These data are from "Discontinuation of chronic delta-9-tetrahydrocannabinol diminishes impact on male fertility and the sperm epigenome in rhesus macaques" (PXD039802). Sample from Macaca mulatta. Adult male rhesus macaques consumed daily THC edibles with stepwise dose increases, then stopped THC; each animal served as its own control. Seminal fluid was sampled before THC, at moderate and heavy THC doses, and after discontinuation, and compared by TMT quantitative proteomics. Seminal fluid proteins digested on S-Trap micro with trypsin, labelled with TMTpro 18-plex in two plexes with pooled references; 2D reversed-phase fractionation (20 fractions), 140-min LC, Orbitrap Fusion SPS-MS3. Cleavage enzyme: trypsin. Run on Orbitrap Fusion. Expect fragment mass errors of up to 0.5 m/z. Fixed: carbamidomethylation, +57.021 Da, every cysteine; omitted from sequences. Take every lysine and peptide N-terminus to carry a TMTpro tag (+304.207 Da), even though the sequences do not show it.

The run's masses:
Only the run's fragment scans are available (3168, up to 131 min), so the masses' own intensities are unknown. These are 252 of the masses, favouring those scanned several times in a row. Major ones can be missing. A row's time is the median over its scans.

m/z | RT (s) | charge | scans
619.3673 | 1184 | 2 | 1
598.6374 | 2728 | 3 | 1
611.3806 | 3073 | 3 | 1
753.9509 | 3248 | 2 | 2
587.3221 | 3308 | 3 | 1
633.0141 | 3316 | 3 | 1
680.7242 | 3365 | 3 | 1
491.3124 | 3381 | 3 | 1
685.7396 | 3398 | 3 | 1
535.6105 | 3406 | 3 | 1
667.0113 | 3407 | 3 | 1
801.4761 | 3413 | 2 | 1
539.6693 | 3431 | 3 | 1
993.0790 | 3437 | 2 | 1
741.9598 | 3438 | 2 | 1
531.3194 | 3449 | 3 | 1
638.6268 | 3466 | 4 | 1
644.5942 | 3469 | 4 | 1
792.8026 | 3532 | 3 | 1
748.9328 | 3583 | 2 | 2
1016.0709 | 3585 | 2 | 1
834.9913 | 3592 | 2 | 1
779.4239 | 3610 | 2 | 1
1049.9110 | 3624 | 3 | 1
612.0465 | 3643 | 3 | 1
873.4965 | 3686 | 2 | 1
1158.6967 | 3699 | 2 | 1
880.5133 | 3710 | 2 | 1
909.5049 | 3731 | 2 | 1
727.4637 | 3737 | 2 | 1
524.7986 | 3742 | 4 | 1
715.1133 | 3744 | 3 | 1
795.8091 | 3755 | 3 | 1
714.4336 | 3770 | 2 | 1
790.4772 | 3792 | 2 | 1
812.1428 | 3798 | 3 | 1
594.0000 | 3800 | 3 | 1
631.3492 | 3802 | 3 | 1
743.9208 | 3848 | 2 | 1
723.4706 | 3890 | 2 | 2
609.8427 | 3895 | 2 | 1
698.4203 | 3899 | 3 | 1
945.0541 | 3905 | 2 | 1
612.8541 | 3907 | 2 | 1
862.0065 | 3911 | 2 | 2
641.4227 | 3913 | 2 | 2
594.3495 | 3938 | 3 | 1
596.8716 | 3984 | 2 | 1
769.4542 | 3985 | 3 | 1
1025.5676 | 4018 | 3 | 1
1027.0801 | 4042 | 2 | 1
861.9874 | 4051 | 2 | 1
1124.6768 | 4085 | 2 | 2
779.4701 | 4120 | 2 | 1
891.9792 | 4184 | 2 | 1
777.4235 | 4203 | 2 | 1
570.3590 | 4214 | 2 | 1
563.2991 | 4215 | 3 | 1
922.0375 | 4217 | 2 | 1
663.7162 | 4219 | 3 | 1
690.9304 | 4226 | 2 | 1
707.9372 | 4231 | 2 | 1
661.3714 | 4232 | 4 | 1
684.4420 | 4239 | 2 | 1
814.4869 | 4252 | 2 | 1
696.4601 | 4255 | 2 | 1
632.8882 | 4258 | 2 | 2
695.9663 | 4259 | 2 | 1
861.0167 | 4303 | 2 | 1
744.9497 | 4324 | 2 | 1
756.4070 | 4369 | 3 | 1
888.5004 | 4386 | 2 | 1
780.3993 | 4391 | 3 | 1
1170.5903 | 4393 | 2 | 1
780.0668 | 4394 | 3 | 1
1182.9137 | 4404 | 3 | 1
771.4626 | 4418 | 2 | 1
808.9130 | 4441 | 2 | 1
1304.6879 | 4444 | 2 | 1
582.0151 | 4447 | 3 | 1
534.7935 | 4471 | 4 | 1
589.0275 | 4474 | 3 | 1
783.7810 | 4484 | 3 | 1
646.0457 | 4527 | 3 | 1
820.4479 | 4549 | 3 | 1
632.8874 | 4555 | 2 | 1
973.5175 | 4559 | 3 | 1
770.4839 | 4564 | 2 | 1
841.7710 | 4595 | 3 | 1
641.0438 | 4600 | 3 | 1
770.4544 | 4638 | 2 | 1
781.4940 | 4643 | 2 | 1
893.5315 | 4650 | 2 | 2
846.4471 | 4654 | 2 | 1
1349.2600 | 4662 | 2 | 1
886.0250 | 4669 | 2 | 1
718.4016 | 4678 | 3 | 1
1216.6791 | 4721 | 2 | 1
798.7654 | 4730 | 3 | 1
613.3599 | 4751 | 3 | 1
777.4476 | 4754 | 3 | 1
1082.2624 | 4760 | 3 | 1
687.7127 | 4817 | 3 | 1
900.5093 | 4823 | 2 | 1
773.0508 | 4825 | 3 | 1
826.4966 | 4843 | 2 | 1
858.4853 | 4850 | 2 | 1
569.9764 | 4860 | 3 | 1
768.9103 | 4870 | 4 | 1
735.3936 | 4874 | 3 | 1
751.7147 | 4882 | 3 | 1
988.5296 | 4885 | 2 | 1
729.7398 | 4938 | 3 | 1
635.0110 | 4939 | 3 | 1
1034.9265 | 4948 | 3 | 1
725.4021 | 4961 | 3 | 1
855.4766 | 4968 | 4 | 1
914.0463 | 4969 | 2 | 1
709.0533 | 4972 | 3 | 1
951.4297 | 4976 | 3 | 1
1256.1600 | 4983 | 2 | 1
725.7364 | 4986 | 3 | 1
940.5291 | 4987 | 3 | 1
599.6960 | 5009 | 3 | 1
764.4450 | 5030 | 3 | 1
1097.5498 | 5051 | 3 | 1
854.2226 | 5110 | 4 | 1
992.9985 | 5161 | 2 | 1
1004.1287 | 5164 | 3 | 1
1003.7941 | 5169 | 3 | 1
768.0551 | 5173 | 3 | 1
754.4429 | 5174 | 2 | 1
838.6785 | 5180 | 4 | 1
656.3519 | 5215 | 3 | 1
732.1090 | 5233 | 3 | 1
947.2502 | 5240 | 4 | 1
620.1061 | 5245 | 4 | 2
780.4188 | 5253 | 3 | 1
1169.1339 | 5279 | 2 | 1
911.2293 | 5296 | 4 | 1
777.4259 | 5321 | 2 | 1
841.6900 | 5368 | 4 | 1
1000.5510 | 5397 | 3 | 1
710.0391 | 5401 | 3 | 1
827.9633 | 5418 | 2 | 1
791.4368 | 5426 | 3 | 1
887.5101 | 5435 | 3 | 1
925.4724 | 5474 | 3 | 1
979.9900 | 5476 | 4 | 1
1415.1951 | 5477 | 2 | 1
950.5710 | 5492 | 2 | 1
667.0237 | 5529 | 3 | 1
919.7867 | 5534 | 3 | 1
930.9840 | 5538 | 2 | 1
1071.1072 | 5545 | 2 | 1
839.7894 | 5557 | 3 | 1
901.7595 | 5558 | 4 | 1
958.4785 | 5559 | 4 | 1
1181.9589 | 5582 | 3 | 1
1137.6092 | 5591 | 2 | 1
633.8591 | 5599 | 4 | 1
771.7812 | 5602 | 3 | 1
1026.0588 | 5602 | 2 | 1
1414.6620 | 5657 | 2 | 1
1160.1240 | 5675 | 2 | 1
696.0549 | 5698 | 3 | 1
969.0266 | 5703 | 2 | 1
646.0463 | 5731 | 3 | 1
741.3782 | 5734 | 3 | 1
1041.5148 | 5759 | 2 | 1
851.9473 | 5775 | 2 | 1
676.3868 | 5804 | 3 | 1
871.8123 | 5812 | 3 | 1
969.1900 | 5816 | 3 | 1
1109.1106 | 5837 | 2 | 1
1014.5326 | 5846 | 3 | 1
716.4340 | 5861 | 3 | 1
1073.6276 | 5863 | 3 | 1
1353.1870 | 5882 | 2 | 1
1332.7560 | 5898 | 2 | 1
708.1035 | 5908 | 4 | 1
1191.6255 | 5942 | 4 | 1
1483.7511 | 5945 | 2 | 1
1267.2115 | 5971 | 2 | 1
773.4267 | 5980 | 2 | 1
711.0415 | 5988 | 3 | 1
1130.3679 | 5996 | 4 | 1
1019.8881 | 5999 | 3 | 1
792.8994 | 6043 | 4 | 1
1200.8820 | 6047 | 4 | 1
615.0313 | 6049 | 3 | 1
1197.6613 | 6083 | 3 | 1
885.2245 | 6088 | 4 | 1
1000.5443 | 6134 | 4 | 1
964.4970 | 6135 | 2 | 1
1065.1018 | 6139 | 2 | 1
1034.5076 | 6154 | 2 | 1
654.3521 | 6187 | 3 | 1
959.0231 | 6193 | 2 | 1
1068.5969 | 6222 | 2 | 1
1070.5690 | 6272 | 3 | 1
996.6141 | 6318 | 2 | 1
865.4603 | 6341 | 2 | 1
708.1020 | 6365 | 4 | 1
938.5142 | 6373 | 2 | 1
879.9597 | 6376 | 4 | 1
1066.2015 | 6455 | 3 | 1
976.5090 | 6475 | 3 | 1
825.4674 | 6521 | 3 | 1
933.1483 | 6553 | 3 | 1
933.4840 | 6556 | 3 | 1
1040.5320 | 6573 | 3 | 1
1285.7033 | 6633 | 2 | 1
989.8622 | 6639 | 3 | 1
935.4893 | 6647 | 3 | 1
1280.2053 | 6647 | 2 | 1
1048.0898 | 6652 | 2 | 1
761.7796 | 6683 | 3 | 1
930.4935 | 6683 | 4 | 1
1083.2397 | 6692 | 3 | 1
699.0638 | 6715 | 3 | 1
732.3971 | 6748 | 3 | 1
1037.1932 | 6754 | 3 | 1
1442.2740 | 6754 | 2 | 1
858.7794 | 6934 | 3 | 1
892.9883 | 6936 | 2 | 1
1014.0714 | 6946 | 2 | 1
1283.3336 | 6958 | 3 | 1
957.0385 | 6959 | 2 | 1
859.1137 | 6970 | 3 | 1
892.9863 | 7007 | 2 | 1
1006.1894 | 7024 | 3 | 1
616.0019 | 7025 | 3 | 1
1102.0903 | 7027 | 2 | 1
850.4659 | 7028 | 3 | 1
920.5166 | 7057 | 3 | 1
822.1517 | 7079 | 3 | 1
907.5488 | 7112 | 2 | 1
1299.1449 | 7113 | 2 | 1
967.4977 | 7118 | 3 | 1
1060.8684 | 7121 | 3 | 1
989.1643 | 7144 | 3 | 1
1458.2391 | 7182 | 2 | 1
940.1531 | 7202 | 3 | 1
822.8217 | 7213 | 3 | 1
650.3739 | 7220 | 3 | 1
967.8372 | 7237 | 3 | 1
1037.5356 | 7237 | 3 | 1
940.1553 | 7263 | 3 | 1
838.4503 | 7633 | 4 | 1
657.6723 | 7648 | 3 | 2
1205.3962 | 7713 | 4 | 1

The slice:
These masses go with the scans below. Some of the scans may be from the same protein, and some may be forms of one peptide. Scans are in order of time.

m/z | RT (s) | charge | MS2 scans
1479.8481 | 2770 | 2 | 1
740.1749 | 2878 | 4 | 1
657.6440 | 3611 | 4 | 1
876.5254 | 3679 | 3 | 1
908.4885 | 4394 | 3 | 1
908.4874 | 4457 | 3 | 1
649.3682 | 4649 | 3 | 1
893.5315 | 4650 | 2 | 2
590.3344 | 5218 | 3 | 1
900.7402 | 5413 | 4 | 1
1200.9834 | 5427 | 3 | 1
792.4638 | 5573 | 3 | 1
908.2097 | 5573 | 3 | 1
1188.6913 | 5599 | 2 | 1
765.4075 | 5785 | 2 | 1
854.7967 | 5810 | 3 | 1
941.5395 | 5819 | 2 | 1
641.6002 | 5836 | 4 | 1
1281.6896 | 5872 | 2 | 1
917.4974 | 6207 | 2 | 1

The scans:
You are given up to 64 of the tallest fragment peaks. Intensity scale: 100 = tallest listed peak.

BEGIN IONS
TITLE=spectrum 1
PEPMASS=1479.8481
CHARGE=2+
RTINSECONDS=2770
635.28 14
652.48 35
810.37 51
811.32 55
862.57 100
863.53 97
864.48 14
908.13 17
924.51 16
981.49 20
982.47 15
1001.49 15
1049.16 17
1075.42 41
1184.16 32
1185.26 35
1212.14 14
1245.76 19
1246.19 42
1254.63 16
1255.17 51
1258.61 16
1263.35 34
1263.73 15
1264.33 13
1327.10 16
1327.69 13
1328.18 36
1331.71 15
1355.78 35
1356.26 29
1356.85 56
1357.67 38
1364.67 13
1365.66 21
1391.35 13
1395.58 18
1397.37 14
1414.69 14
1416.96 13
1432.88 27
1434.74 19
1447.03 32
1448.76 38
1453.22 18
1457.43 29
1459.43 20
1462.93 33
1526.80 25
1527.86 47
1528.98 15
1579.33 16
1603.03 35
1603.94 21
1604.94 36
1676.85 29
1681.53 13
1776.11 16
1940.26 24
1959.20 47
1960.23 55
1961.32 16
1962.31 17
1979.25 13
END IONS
Proposed peptides:
* ECTDLKGN(deam)KHPINSK (70%)
* ECTDLKGNKHPINSK isolated at M+1 (20%)
* other (10%)
The 1 Da shift has two readings: isotope or deamidation.
From: Beta-microseminoprotein (MSMB, P25142)
Annotation under the best match:
y3: 652.48
b4: 810.37
y5: 862.57
b10(2+): 1049.16
y11(2+): 1075.42
y14(2+): 1263.35
b6: 1355.78
b8: 1527.86
y9: 1603.94

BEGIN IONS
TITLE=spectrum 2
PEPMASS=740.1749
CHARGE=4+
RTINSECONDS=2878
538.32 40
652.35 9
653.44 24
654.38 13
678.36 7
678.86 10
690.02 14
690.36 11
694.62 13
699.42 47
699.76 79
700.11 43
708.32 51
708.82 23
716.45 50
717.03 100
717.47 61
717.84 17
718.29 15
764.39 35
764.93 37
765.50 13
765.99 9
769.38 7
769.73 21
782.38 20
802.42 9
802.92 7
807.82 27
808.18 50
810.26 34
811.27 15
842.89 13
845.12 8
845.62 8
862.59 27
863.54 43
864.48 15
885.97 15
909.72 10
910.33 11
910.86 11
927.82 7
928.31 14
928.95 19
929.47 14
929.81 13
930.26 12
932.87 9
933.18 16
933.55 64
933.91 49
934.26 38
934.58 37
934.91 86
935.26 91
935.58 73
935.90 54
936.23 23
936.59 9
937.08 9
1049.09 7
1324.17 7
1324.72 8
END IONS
Proposed peptides:
* ECTDLKGNKHPINSK (85%)
* other (15%)
From: Beta-microseminoprotein (MSMB, P25142)
Annotation:
y2: 538.32
y3: 652.35
b10(3+): 699.76
y7(2+): 716.45
b8(2+): 764.39
b12(3+): 769.73
a4: 782.38
y9(2+): 802.42
b4: 810.26
b4+i: 811.27
y5-17: 845.62
y5: 862.59
b10(2+): 1049.09

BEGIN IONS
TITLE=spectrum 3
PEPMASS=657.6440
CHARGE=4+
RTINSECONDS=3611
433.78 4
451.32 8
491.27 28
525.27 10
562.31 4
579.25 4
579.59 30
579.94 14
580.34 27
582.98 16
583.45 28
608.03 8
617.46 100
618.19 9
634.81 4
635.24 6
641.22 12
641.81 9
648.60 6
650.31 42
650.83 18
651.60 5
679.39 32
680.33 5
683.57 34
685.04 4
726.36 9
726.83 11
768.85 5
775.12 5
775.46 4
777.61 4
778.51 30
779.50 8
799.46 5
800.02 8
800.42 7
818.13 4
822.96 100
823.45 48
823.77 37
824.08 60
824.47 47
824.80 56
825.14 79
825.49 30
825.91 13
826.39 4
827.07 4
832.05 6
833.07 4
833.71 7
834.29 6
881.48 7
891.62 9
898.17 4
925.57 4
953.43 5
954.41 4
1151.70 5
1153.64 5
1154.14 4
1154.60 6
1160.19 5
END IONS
Proposed peptides:
* KEDCKYIVVEK (99%)
From: Beta-microseminoprotein (MSMB, P25142)
Annotation:
y1: 451.32
b3(2+): 491.27
b6(3+): 579.94
b7(3+): 617.46
b8(3+): 650.31
y3: 679.39
y3+i: 680.33
b9(3+): 683.57
b10(3+): 726.83
y4: 778.51
y4+i: 779.50
y9(2+): 881.48
y5: 891.62
b7(2+): 925.57

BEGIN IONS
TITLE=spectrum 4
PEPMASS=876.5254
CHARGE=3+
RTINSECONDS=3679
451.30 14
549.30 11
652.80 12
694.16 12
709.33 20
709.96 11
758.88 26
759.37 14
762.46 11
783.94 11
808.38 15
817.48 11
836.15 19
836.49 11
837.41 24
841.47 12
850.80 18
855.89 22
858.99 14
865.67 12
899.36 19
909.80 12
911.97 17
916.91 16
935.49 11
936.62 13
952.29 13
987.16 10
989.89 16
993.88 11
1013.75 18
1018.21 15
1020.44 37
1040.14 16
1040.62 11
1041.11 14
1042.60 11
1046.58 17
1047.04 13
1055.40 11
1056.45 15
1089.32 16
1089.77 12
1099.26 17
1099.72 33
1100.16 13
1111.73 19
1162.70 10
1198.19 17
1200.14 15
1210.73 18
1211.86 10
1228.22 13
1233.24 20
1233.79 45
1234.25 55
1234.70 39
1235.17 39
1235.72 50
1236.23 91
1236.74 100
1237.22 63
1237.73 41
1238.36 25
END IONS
Proposed peptides:
* EDCKYIVVEKK (90%)
From: Beta-microseminoprotein (MSMB, P25142)
Annotation:
y1: 451.30
b2: 549.30
b5(2+): 652.80
b3 or b6(2+): 709.33
b7(2+): 758.88
b8(2+): 808.38
y9(2+): 1040.14
y4: 1111.73
y5: 1210.73
y5+i: 1211.86

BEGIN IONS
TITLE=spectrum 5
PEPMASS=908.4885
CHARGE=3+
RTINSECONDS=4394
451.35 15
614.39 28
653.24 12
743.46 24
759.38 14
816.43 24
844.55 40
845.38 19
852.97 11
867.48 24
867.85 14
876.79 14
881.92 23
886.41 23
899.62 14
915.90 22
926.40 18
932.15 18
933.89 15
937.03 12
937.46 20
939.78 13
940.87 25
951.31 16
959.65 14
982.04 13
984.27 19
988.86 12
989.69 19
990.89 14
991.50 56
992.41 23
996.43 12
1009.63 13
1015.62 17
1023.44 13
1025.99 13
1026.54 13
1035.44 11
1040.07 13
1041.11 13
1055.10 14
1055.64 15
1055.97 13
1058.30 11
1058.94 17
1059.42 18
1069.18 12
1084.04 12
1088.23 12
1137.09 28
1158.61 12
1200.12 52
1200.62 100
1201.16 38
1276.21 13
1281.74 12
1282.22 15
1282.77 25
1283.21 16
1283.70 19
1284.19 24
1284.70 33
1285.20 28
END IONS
Proposed peptides:
* KLCAGYSENTFTEYK (99%)
From: Vitamin D-binding protein (GC, F6WR51)
Annotation:
y1: 451.35
y2: 614.39
y3: 743.46
b8(2+): 759.38
b9(2+): 816.43
y4: 844.55
y4+i: 845.38
y13(2+): 937.46
y5: 991.50
y5+i: 992.41
b13(2+): 1055.64
b14(2+): 1137.09
b6-17: 1284.70

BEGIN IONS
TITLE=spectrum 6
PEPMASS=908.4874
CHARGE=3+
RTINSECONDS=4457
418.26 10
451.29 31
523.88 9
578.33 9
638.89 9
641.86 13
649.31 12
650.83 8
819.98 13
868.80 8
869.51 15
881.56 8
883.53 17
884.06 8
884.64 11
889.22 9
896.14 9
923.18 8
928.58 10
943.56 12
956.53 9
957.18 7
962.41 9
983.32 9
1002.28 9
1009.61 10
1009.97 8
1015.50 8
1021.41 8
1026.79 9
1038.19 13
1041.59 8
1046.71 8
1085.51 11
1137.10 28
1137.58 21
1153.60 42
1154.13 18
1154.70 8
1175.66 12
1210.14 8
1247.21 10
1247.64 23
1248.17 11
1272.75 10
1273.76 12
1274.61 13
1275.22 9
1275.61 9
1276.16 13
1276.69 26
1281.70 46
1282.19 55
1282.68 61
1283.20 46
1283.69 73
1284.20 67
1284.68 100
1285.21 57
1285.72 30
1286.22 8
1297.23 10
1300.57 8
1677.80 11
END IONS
Proposed peptides:
* LCAGYSENTFTEYKK (99%)
From: Vitamin D-binding protein (GC, F6WR51)
Annotation:
b1: 418.26
y1: 451.29
y3(2+): 523.88
b2: 578.33
y5(2+): 638.89
b9-18(2+): 641.86
b3: 649.31
b9(2+): 650.83
y8(2+): 819.98
b5: 869.51
y2: 883.53
b6: 956.53
y11(2+): 1009.61
y12(2+): 1038.19
y3: 1046.71
b7: 1085.51
b14(2+): 1137.10
y14(2+): 1153.60
y4: 1175.66
y5: 1276.69
b9: 1300.57
b12: 1677.80

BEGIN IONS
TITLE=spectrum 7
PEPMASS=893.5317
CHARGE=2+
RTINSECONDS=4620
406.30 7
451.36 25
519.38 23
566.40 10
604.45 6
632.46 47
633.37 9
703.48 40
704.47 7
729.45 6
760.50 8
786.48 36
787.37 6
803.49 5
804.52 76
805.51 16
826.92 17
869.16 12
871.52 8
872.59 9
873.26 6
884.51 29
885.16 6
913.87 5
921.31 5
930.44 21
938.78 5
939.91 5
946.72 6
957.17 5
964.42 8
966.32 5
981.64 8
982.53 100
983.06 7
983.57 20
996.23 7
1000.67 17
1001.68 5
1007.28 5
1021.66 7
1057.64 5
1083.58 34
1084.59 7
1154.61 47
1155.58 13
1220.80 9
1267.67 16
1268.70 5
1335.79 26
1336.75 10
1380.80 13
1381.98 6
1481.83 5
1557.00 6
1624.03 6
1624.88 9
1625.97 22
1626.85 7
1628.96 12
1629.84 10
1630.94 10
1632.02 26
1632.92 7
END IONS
Proposed peptides:
* TLIATPVGYDK (99%)
From: Beta-microseminoprotein (MSMB, P25142)
Annotation:
b1: 406.30
y1: 451.36
b2: 519.38
y2: 566.40
a3: 604.45
b3: 632.46
b3+i: 633.37
b4: 703.48
b4+i: 704.47
y3: 729.45
y4: 786.48
y4+i: 787.37
b5: 804.52
b5+i: 805.51
parent-18(2+): 884.51
y6: 982.53
b7: 1000.67
b7+i: 1001.68
b8: 1057.64
y7: 1083.58
y7+i: 1084.59
y8: 1154.61
y8+i: 1155.58
b9: 1220.80
y9: 1267.67
y9+i: 1268.70
b10: 1335.79
b10+i: 1336.75
y10: 1380.80
y10+i: 1381.98

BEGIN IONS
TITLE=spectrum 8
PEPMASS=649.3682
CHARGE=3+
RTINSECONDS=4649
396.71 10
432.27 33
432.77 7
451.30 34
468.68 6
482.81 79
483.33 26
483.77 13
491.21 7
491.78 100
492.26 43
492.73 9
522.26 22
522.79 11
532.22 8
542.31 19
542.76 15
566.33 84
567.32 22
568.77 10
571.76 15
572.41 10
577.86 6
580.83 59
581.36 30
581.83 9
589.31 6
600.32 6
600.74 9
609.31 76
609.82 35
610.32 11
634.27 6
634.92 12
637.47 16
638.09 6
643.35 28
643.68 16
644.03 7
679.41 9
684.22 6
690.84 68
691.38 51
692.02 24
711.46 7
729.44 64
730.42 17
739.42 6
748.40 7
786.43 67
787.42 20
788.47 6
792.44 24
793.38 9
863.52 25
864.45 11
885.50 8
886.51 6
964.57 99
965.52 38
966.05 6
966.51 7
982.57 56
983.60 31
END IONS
Against scan 7, this peptide measures about 160.03 Da heavier. Shared peaks include scan 7's y1, y3, y4 and y6. Moved by the same mass: scan 7's b2 to 679.41 (b3 here), b3 to 792.44 (b4 here), b4 to 863.52 (b5 here), b5 to 964.57 (b6 here).
Proposed peptides:
* CTLIATPVGYDK (99%)
From: Beta-microseminoprotein (MSMB, P25142)
Annotation:
y1: 451.30
b6(2+): 482.81
y6(2+): 491.78
b7-18(2+): 522.26
y7(2+): 542.31
y2 or b2: 566.33
y8(2+): 577.86
b8(2+): 580.83
b9-18(2+): 600.32
b9(2+): 609.31
parent-18(3+): 643.35
b3: 679.41
y10(2+) or b10(2+): 690.84
y3-18: 711.46
y3: 729.44
y3+i: 730.42
b11-18(2+): 739.42
b11(2+): 748.40
y4: 786.43
y4+i: 787.42
b4: 792.44
b4+i: 793.38
b5: 863.52
b5+i: 864.45
y5: 885.50
b6: 964.57
b6+i: 965.52
y6: 982.57
y6+i: 983.60

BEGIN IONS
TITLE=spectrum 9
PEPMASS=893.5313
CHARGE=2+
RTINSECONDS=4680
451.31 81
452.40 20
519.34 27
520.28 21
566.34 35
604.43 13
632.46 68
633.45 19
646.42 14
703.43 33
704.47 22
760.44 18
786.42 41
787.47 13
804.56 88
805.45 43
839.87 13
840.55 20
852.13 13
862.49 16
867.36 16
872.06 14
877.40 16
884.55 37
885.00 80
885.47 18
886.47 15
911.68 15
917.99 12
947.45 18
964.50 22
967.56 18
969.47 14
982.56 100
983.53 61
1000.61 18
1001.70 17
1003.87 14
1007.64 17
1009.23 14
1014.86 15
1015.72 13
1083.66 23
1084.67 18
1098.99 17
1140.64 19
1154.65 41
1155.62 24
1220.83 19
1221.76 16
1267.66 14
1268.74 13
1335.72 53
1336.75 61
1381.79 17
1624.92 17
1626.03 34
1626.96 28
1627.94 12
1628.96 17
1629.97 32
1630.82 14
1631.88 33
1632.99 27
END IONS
Same precursor as scan 7. The peaks in common include scan 7's b10, y1, y2, y4, y6, y7, y8 and y9.
Proposed peptides:
* TLIATPVGYDK (99%)
From: Beta-microseminoprotein (MSMB, P25142)
Annotation:
y1: 451.31
y1+i: 452.40
b2: 519.34
y2: 566.34
a3: 604.43
b3: 632.46
b3+i: 633.45
b4: 703.43
y4: 786.42
y4+i: 787.47
b5: 804.56
b5+i: 805.45
parent-18(2+): 885.00
y5: 885.47
y6-18: 964.50
y6: 982.56
y6+i: 983.53
b7: 1000.61
y7: 1083.66
y7+i: 1084.67
y8: 1154.65
y8+i: 1155.62
b9: 1220.83
b9+i: 1221.76
y9: 1267.66
y9+i: 1268.74
b10: 1335.72

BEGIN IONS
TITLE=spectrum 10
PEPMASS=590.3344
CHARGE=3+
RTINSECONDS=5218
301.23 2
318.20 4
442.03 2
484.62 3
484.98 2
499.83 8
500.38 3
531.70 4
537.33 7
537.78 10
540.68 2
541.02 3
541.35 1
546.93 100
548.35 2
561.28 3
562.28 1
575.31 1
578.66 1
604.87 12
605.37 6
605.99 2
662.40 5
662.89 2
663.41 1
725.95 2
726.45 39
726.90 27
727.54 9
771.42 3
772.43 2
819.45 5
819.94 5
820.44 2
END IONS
Proposed peptides:
* KTCPIDQWI (99%)
From: Beta-microseminoprotein (MSMB, P25142)
Annotation:
y2: 318.20
b3(2+): 499.83
b4(2+): 548.35
y4: 561.28
y4+i: 562.28
b5(2+): 604.87
b6(2+): 662.40
b7(2+): 726.45
y6: 771.42
y6+i: 772.43
b8(2+): 819.45

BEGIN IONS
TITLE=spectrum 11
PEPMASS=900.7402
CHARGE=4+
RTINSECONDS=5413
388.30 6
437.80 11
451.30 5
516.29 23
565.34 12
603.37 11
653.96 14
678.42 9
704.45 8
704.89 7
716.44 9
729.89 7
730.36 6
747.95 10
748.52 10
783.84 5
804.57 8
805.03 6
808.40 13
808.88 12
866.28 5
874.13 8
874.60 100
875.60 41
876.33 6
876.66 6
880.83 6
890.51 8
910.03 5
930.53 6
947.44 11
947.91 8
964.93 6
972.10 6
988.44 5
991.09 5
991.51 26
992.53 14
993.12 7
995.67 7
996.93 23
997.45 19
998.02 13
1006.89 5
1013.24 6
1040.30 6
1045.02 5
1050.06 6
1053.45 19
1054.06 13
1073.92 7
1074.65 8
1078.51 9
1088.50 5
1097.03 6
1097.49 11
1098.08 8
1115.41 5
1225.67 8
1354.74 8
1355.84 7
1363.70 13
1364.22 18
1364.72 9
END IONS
Proposed peptides:
* TTQENISFENM(ox)YDVLSTKPVLNK (99%)
From: Acid ceramidase (ASAH1, F6S5E6)
Annotation:
y5(2+): 437.80
y1: 451.30
y2: 565.34
y6(2+): 653.96
y3: 678.42
y7(2+): 704.45
y8(2+): 747.95
y9(2+): 804.57
b11(2+): 808.40
y5: 874.60
y5+i: 875.60
b13(2+): 947.44
b6: 991.51
b6+i: 992.53
y12(2+): 993.12
b14(2+): 996.93
b15(2+): 1053.45
b7: 1078.51
b16(2+): 1097.49
b8: 1225.67
b9: 1354.74
b9+i: 1355.84
b18(2+): 1363.70

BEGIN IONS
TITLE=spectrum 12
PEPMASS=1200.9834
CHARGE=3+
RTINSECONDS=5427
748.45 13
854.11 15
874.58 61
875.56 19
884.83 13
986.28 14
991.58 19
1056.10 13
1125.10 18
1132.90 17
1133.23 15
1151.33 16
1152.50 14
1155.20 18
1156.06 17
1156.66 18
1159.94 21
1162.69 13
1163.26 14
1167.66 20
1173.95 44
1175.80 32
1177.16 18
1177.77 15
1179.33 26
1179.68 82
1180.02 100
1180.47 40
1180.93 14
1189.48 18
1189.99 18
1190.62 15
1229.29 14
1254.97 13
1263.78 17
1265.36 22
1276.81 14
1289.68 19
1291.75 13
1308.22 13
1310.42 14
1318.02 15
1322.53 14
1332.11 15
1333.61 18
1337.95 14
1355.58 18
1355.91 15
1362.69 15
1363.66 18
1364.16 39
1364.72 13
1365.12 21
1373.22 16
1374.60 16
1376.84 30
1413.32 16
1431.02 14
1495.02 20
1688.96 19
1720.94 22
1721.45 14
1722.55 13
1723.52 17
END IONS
Proposed peptides: none found

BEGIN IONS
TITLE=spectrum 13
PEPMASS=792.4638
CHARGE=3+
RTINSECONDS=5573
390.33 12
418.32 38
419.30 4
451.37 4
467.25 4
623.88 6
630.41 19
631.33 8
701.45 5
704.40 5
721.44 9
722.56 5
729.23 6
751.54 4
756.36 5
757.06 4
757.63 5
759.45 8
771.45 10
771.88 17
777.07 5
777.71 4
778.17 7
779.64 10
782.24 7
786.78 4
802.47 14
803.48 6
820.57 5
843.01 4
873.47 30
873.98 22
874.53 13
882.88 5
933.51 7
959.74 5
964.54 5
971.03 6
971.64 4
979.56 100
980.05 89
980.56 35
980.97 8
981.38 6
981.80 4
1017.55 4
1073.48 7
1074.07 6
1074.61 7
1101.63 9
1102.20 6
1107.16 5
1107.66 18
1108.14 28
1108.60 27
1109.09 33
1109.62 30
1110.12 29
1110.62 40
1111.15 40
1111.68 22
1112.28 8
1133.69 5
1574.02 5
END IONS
Proposed peptides:
* LPDATPTELAELVNKR (99%)
From: Vitamin D-binding protein (GC, F6WR51)
Annotation:
a1: 390.33
b1: 418.32
b1+i: 419.30
y8(2+): 623.88
b3: 630.41
b3+i: 631.33
b4: 701.45
y3-17: 704.40
y3: 721.44
y3+i: 722.56
b5: 802.47
y4: 820.57
y13(2+): 873.47
y5: 933.51
y15(2+): 979.56
b15(2+) or a8: 1101.63
y7: 1133.69
y11: 1574.02

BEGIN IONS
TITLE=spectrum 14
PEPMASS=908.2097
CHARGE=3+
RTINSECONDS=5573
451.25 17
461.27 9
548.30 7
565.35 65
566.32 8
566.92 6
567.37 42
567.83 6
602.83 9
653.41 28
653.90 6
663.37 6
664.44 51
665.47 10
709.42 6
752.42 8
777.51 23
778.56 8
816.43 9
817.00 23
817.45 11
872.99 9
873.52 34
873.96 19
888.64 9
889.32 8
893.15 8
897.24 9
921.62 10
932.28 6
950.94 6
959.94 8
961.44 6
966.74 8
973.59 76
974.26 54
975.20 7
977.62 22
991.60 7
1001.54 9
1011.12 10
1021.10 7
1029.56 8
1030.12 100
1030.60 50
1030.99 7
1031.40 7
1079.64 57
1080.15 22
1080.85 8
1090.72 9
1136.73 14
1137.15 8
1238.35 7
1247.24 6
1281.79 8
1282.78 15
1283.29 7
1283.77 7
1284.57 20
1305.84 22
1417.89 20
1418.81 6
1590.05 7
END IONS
Proposed peptides:
* AKLPDATPTELAELVNK (99%)
From: Vitamin D-binding protein (GC, F6WR51)
Annotation:
y1: 451.25
b3(2+): 461.27
y2-17: 548.30
y2: 565.35
y2+i: 566.32
b5(2+): 567.37
b6(2+): 602.83
b7(2+): 653.41
y3: 664.44
y3+i: 665.47
y10(2+): 709.42
b9(2+): 752.42
y4: 777.51
y4+i: 778.56
b10(2+): 817.00
b11(2+): 873.52
y5-18: 888.64
b3: 921.62
b13(2+): 973.59
y6: 977.62
b14-18(2+): 1021.10
b14(2+): 1030.12
b15(2+): 1079.64
y7: 1090.72
b16(2+): 1136.73
b7: 1305.84
y10: 1417.89
y10+i: 1418.81
y12: 1590.05

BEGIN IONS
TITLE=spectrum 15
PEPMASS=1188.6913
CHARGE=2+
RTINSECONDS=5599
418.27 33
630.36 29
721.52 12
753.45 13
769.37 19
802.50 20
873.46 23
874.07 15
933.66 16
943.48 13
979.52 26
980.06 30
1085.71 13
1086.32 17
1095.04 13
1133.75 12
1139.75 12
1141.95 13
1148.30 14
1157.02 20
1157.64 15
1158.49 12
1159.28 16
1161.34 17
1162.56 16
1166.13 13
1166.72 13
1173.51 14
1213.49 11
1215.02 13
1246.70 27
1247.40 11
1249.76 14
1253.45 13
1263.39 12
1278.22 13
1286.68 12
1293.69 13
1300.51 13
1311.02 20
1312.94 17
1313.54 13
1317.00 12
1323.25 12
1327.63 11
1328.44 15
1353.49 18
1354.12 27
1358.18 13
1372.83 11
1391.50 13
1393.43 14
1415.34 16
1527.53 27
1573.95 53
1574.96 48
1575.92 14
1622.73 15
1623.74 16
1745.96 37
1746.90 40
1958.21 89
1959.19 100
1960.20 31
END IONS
Proposed peptides:
* LPDATPTELAELVNKR isolated at M+1 (99%)
From: Vitamin D-binding protein (GC, F6WR51)
Annotation:
b1: 418.27
b3: 630.36
y3: 721.52
b5 or y4-18: 802.50
y13(2+): 873.46
y5: 933.66
y15(2+): 979.52
y7: 1133.75
y8: 1246.70
y11: 1573.95
y11+i: 1574.96
y13: 1745.96
y13+i: 1746.90
y15: 1958.21
y15+i: 1959.19

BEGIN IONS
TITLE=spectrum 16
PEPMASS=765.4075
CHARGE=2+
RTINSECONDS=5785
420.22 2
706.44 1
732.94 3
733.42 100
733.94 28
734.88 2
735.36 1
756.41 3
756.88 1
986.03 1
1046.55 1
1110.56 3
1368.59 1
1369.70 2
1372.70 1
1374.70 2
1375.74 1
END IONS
Proposed peptides:
* DAM(ox)WIGFLTR (60%)
* other (40%)
From: Acid ceramidase (ASAH1, F6S5E6), if the peptide is right
Annotation:
b1: 420.22
parent-18(2+): 756.41
y9: 1110.56

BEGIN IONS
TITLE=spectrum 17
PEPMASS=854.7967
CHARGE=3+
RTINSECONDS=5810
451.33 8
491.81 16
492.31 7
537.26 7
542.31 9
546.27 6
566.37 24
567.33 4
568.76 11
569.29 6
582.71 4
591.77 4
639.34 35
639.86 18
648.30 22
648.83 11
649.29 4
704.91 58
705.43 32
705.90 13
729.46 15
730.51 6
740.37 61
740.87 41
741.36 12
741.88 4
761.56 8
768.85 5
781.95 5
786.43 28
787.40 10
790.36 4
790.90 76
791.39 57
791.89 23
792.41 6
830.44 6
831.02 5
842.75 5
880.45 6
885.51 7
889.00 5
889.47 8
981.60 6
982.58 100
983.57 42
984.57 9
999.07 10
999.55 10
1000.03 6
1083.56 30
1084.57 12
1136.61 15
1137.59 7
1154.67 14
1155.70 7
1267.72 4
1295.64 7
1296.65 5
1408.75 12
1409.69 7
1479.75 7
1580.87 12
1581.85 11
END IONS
Against scan 8, the neutral mass is about 616.29 Da heavier. The peaks in common include that scan's y1, y3, y4, y5, y6, y6(2+) and y7(2+). Shifted by that mass, divided by the ion's charge: scan 8's b3 to 1295.64 (b8 here), b4 to 1408.75 (b9 here), b5 to 1479.75 (b10 here), b6 to 1580.87 (b11 here), b6(2+) to 790.90 (b11(2+) here).
Proposed peptides:
* TEIICCTLIATPVGYDK (99%)
From: Beta-microseminoprotein (MSMB, P25142)
Annotation:
y1: 451.33
y6(2+): 491.81
y7(2+): 542.31
y2: 566.37
y2+i: 567.33
y8-18(2+): 568.76
b8-18(2+): 639.34
b8(2+): 648.83
b9(2+): 704.91
y3: 729.46
y3+i: 730.51
b10(2+): 740.37
b4: 761.56
b11-18(2+): 781.95
y4: 786.43
y4+i: 787.40
b11(2+): 790.90
b12-18(2+): 830.44
y5: 885.51
b13(2+): 889.00
y6: 982.58
y6+i: 983.57
b15(2+): 999.07
y7: 1083.56
y7+i: 1084.57
y8-18: 1136.61
y8: 1154.67
y8+i: 1155.70
y9: 1267.72
b8: 1295.64
b8+i: 1296.65
b9: 1408.75
b9+i: 1409.69
b10: 1479.75
b11: 1580.87
b11+i: 1581.85

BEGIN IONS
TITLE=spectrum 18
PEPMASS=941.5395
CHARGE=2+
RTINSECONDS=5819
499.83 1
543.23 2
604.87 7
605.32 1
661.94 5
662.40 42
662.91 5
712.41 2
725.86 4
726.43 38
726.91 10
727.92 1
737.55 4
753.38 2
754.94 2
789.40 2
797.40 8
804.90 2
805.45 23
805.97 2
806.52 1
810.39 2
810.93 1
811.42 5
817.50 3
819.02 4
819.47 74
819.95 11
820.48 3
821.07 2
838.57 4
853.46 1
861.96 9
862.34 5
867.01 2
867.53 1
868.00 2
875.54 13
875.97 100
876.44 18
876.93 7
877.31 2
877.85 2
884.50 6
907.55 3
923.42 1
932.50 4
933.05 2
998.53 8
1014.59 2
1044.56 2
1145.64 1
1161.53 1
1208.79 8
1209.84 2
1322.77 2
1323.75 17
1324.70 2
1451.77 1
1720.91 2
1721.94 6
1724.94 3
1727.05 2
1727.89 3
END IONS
Compared with scan 10, this peptide measures about 113.08 Da heavier. Shared peaks include that scan's b5(2+), b6(2+), b7(2+) and b8(2+). Moved by the same mass: that scan's y6 to 884.50 (y7 here).
Proposed peptides:
* KTCPIDQWIL (99%)
From: Beta-microseminoprotein (MSMB, P25142)
Annotation:
b5(2+): 604.87
b6(2+): 662.40
b7(2+): 726.43
b1: 737.55
b8(2+): 819.47
b2: 838.57
b9(2+): 875.97
y7: 884.50
parent-18(2+): 932.50
b3: 998.53
b5: 1208.79
b5+i: 1209.84
b6: 1323.75
b6+i: 1324.70

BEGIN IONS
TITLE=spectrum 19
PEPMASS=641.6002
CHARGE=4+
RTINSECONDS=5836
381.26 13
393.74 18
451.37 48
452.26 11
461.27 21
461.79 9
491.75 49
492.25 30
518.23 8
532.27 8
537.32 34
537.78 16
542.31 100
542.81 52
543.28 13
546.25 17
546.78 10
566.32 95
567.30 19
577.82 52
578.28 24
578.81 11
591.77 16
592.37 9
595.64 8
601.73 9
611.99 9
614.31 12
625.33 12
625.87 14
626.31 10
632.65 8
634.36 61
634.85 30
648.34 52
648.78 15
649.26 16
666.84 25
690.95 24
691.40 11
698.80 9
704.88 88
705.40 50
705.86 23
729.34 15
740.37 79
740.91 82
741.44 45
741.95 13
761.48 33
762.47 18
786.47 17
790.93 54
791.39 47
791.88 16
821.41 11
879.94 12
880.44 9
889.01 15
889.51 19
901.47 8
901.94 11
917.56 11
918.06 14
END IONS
Proposed peptides:
* TEIICCTLIATPVGYDK isolated at M+1 (99%)
From: Beta-microseminoprotein (MSMB, P25142)
Annotation:
y1: 451.37
y1+i: 452.26
b2-17: 518.23
y7(2+): 542.31
y2: 566.32
y2+i: 567.30
y8(2+): 577.82
y9(2+): 634.36
b3 or b8(2+): 648.34
y10(2+): 690.95
b9(2+): 704.88
y3: 729.34
b10(2+): 740.37
b4: 761.48
b4+i: 762.47
y4: 786.47
b11(2+): 790.93
y12(2+): 821.41
b13(2+): 889.01
y13(2+): 901.47
b14(2+): 917.56

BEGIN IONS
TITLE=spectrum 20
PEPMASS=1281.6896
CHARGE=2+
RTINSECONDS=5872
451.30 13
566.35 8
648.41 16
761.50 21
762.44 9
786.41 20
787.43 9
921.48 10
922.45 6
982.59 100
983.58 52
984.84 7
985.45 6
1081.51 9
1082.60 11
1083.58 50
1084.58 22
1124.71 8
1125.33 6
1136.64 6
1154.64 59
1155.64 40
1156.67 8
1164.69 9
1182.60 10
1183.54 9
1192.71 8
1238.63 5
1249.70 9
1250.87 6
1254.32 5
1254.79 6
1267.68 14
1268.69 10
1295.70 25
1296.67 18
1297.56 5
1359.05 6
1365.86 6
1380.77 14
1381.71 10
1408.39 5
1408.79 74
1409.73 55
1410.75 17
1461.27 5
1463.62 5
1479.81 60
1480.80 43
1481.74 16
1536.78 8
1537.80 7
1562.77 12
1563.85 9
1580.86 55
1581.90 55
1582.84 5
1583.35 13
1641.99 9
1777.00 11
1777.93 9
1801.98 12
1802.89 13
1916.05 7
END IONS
The same neutral mass as scan 17, in a different charge state. Shared peaks include scan 17's b11, y1, y2, y4, y6, y7, y8 and y9.
Proposed peptides:
* TEIICCTLIATPVGYDK (99%)
From: Beta-microseminoprotein (MSMB, P25142)
Annotation:
y1: 451.30
y2: 566.35
b3: 648.41
b4: 761.50
b4+i: 762.44
y4: 786.41
y4+i: 787.43
b5: 921.48
b5+i: 922.45
y6: 982.59
y6+i: 983.58
b6: 1081.51
y7: 1083.58
y7+i: 1084.58
y8-18: 1136.64
y8: 1154.64
y8+i: 1155.64
b7-18: 1164.69
b7: 1182.60
b7+i: 1183.54
y9-18: 1249.70
y9-18+i: 1250.87
y9: 1267.68
y9+i: 1268.69
b8: 1295.70
b8+i: 1296.67
y10: 1380.77
y10+i: 1381.71
b9: 1408.79
b9+i: 1409.73
b10: 1479.81
b10+i: 1480.80
b11-18: 1562.77
b11-18+i: 1563.85
b11: 1580.86
b11+i: 1581.90
y12: 1641.99
b13: 1777.00
b13+i: 1777.93
y13: 1801.98
y13+i: 1802.89

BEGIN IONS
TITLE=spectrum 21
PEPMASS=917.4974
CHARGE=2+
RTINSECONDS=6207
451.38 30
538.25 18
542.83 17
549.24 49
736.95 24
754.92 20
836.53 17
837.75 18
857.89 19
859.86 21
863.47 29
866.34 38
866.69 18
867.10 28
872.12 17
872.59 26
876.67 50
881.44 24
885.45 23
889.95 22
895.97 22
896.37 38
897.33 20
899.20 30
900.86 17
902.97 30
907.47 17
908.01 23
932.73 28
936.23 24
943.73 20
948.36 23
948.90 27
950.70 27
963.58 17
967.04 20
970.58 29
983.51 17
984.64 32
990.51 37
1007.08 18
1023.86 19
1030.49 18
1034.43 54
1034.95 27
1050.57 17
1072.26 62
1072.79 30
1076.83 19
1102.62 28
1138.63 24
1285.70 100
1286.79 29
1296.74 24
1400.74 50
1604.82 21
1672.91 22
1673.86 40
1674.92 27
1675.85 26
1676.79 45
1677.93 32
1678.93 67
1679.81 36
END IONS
Proposed peptides:
* EDFTSLSLVLYSR (99%)
From: Vitamin D-binding protein (GC, F6WR51)
Annotation:
y4: 538.25
b2: 549.24
b5-18: 866.34
y8: 950.70
y10: 1138.63
y11: 1285.70
y11+i: 1286.79
b9: 1296.74
y12: 1400.74

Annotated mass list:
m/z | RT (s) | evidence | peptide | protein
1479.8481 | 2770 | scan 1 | ECTDLKGN(deam)KHPINSK (uncertain) | MSMB
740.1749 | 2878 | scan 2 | ECTDLKGNKHPINSK | MSMB
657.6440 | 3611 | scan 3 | KEDCKYIVVEK | MSMB
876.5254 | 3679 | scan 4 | EDCKYIVVEKK | MSMB
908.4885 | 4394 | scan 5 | KLCAGYSENTFTEYK | Vitamin D-binding protein (F6WR51)
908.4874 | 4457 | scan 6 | LCAGYSENTFTEYKK | Vitamin D-binding protein (F6WR51)
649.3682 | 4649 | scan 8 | CTLIATPVGYDK | MSMB
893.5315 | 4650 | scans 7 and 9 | TLIATPVGYDK | MSMB
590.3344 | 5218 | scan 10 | KTCPIDQWI | MSMB
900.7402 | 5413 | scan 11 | TTQENISFENM(ox)YDVLSTKPVLNK | ASAH1
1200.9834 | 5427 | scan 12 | unlabelled | -
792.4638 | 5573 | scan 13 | LPDATPTELAELVNKR | Vitamin D-binding protein (F6WR51)
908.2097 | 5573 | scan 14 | AKLPDATPTELAELVNK | Vitamin D-binding protein (F6WR51)
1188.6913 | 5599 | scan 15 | LPDATPTELAELVNKR isolated at M+1 | Vitamin D-binding protein (F6WR51)
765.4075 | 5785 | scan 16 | DAM(ox)WIGFLTR (uncertain) | ASAH1, if the peptide is right
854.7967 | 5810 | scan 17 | TEIICCTLIATPVGYDK | MSMB
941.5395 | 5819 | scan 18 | KTCPIDQWIL | MSMB
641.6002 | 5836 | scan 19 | TEIICCTLIATPVGYDK isolated at M+1 | MSMB
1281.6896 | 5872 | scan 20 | TEIICCTLIATPVGYDK | MSMB
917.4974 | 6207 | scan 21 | EDFTSLSLVLYSR | Vitamin D-binding protein (F6WR51)

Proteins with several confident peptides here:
- Scans 1, 2, 3, 4, 7, 8, 9, 10, 17, 18, 19 and 20: 8 peptides of Beta-microseminoprotein (MSMB, P25142). These scans cover residues 37-51, 65-81, 90-101 and 105-114 of its 114 residues.
- Scans 5, 6, 13, 14, 15 and 21: 5 peptides of Vitamin D-binding protein (GC, F6WR51). These scans cover residues 54-66, 421-436 and 444-461 of its 509 residues.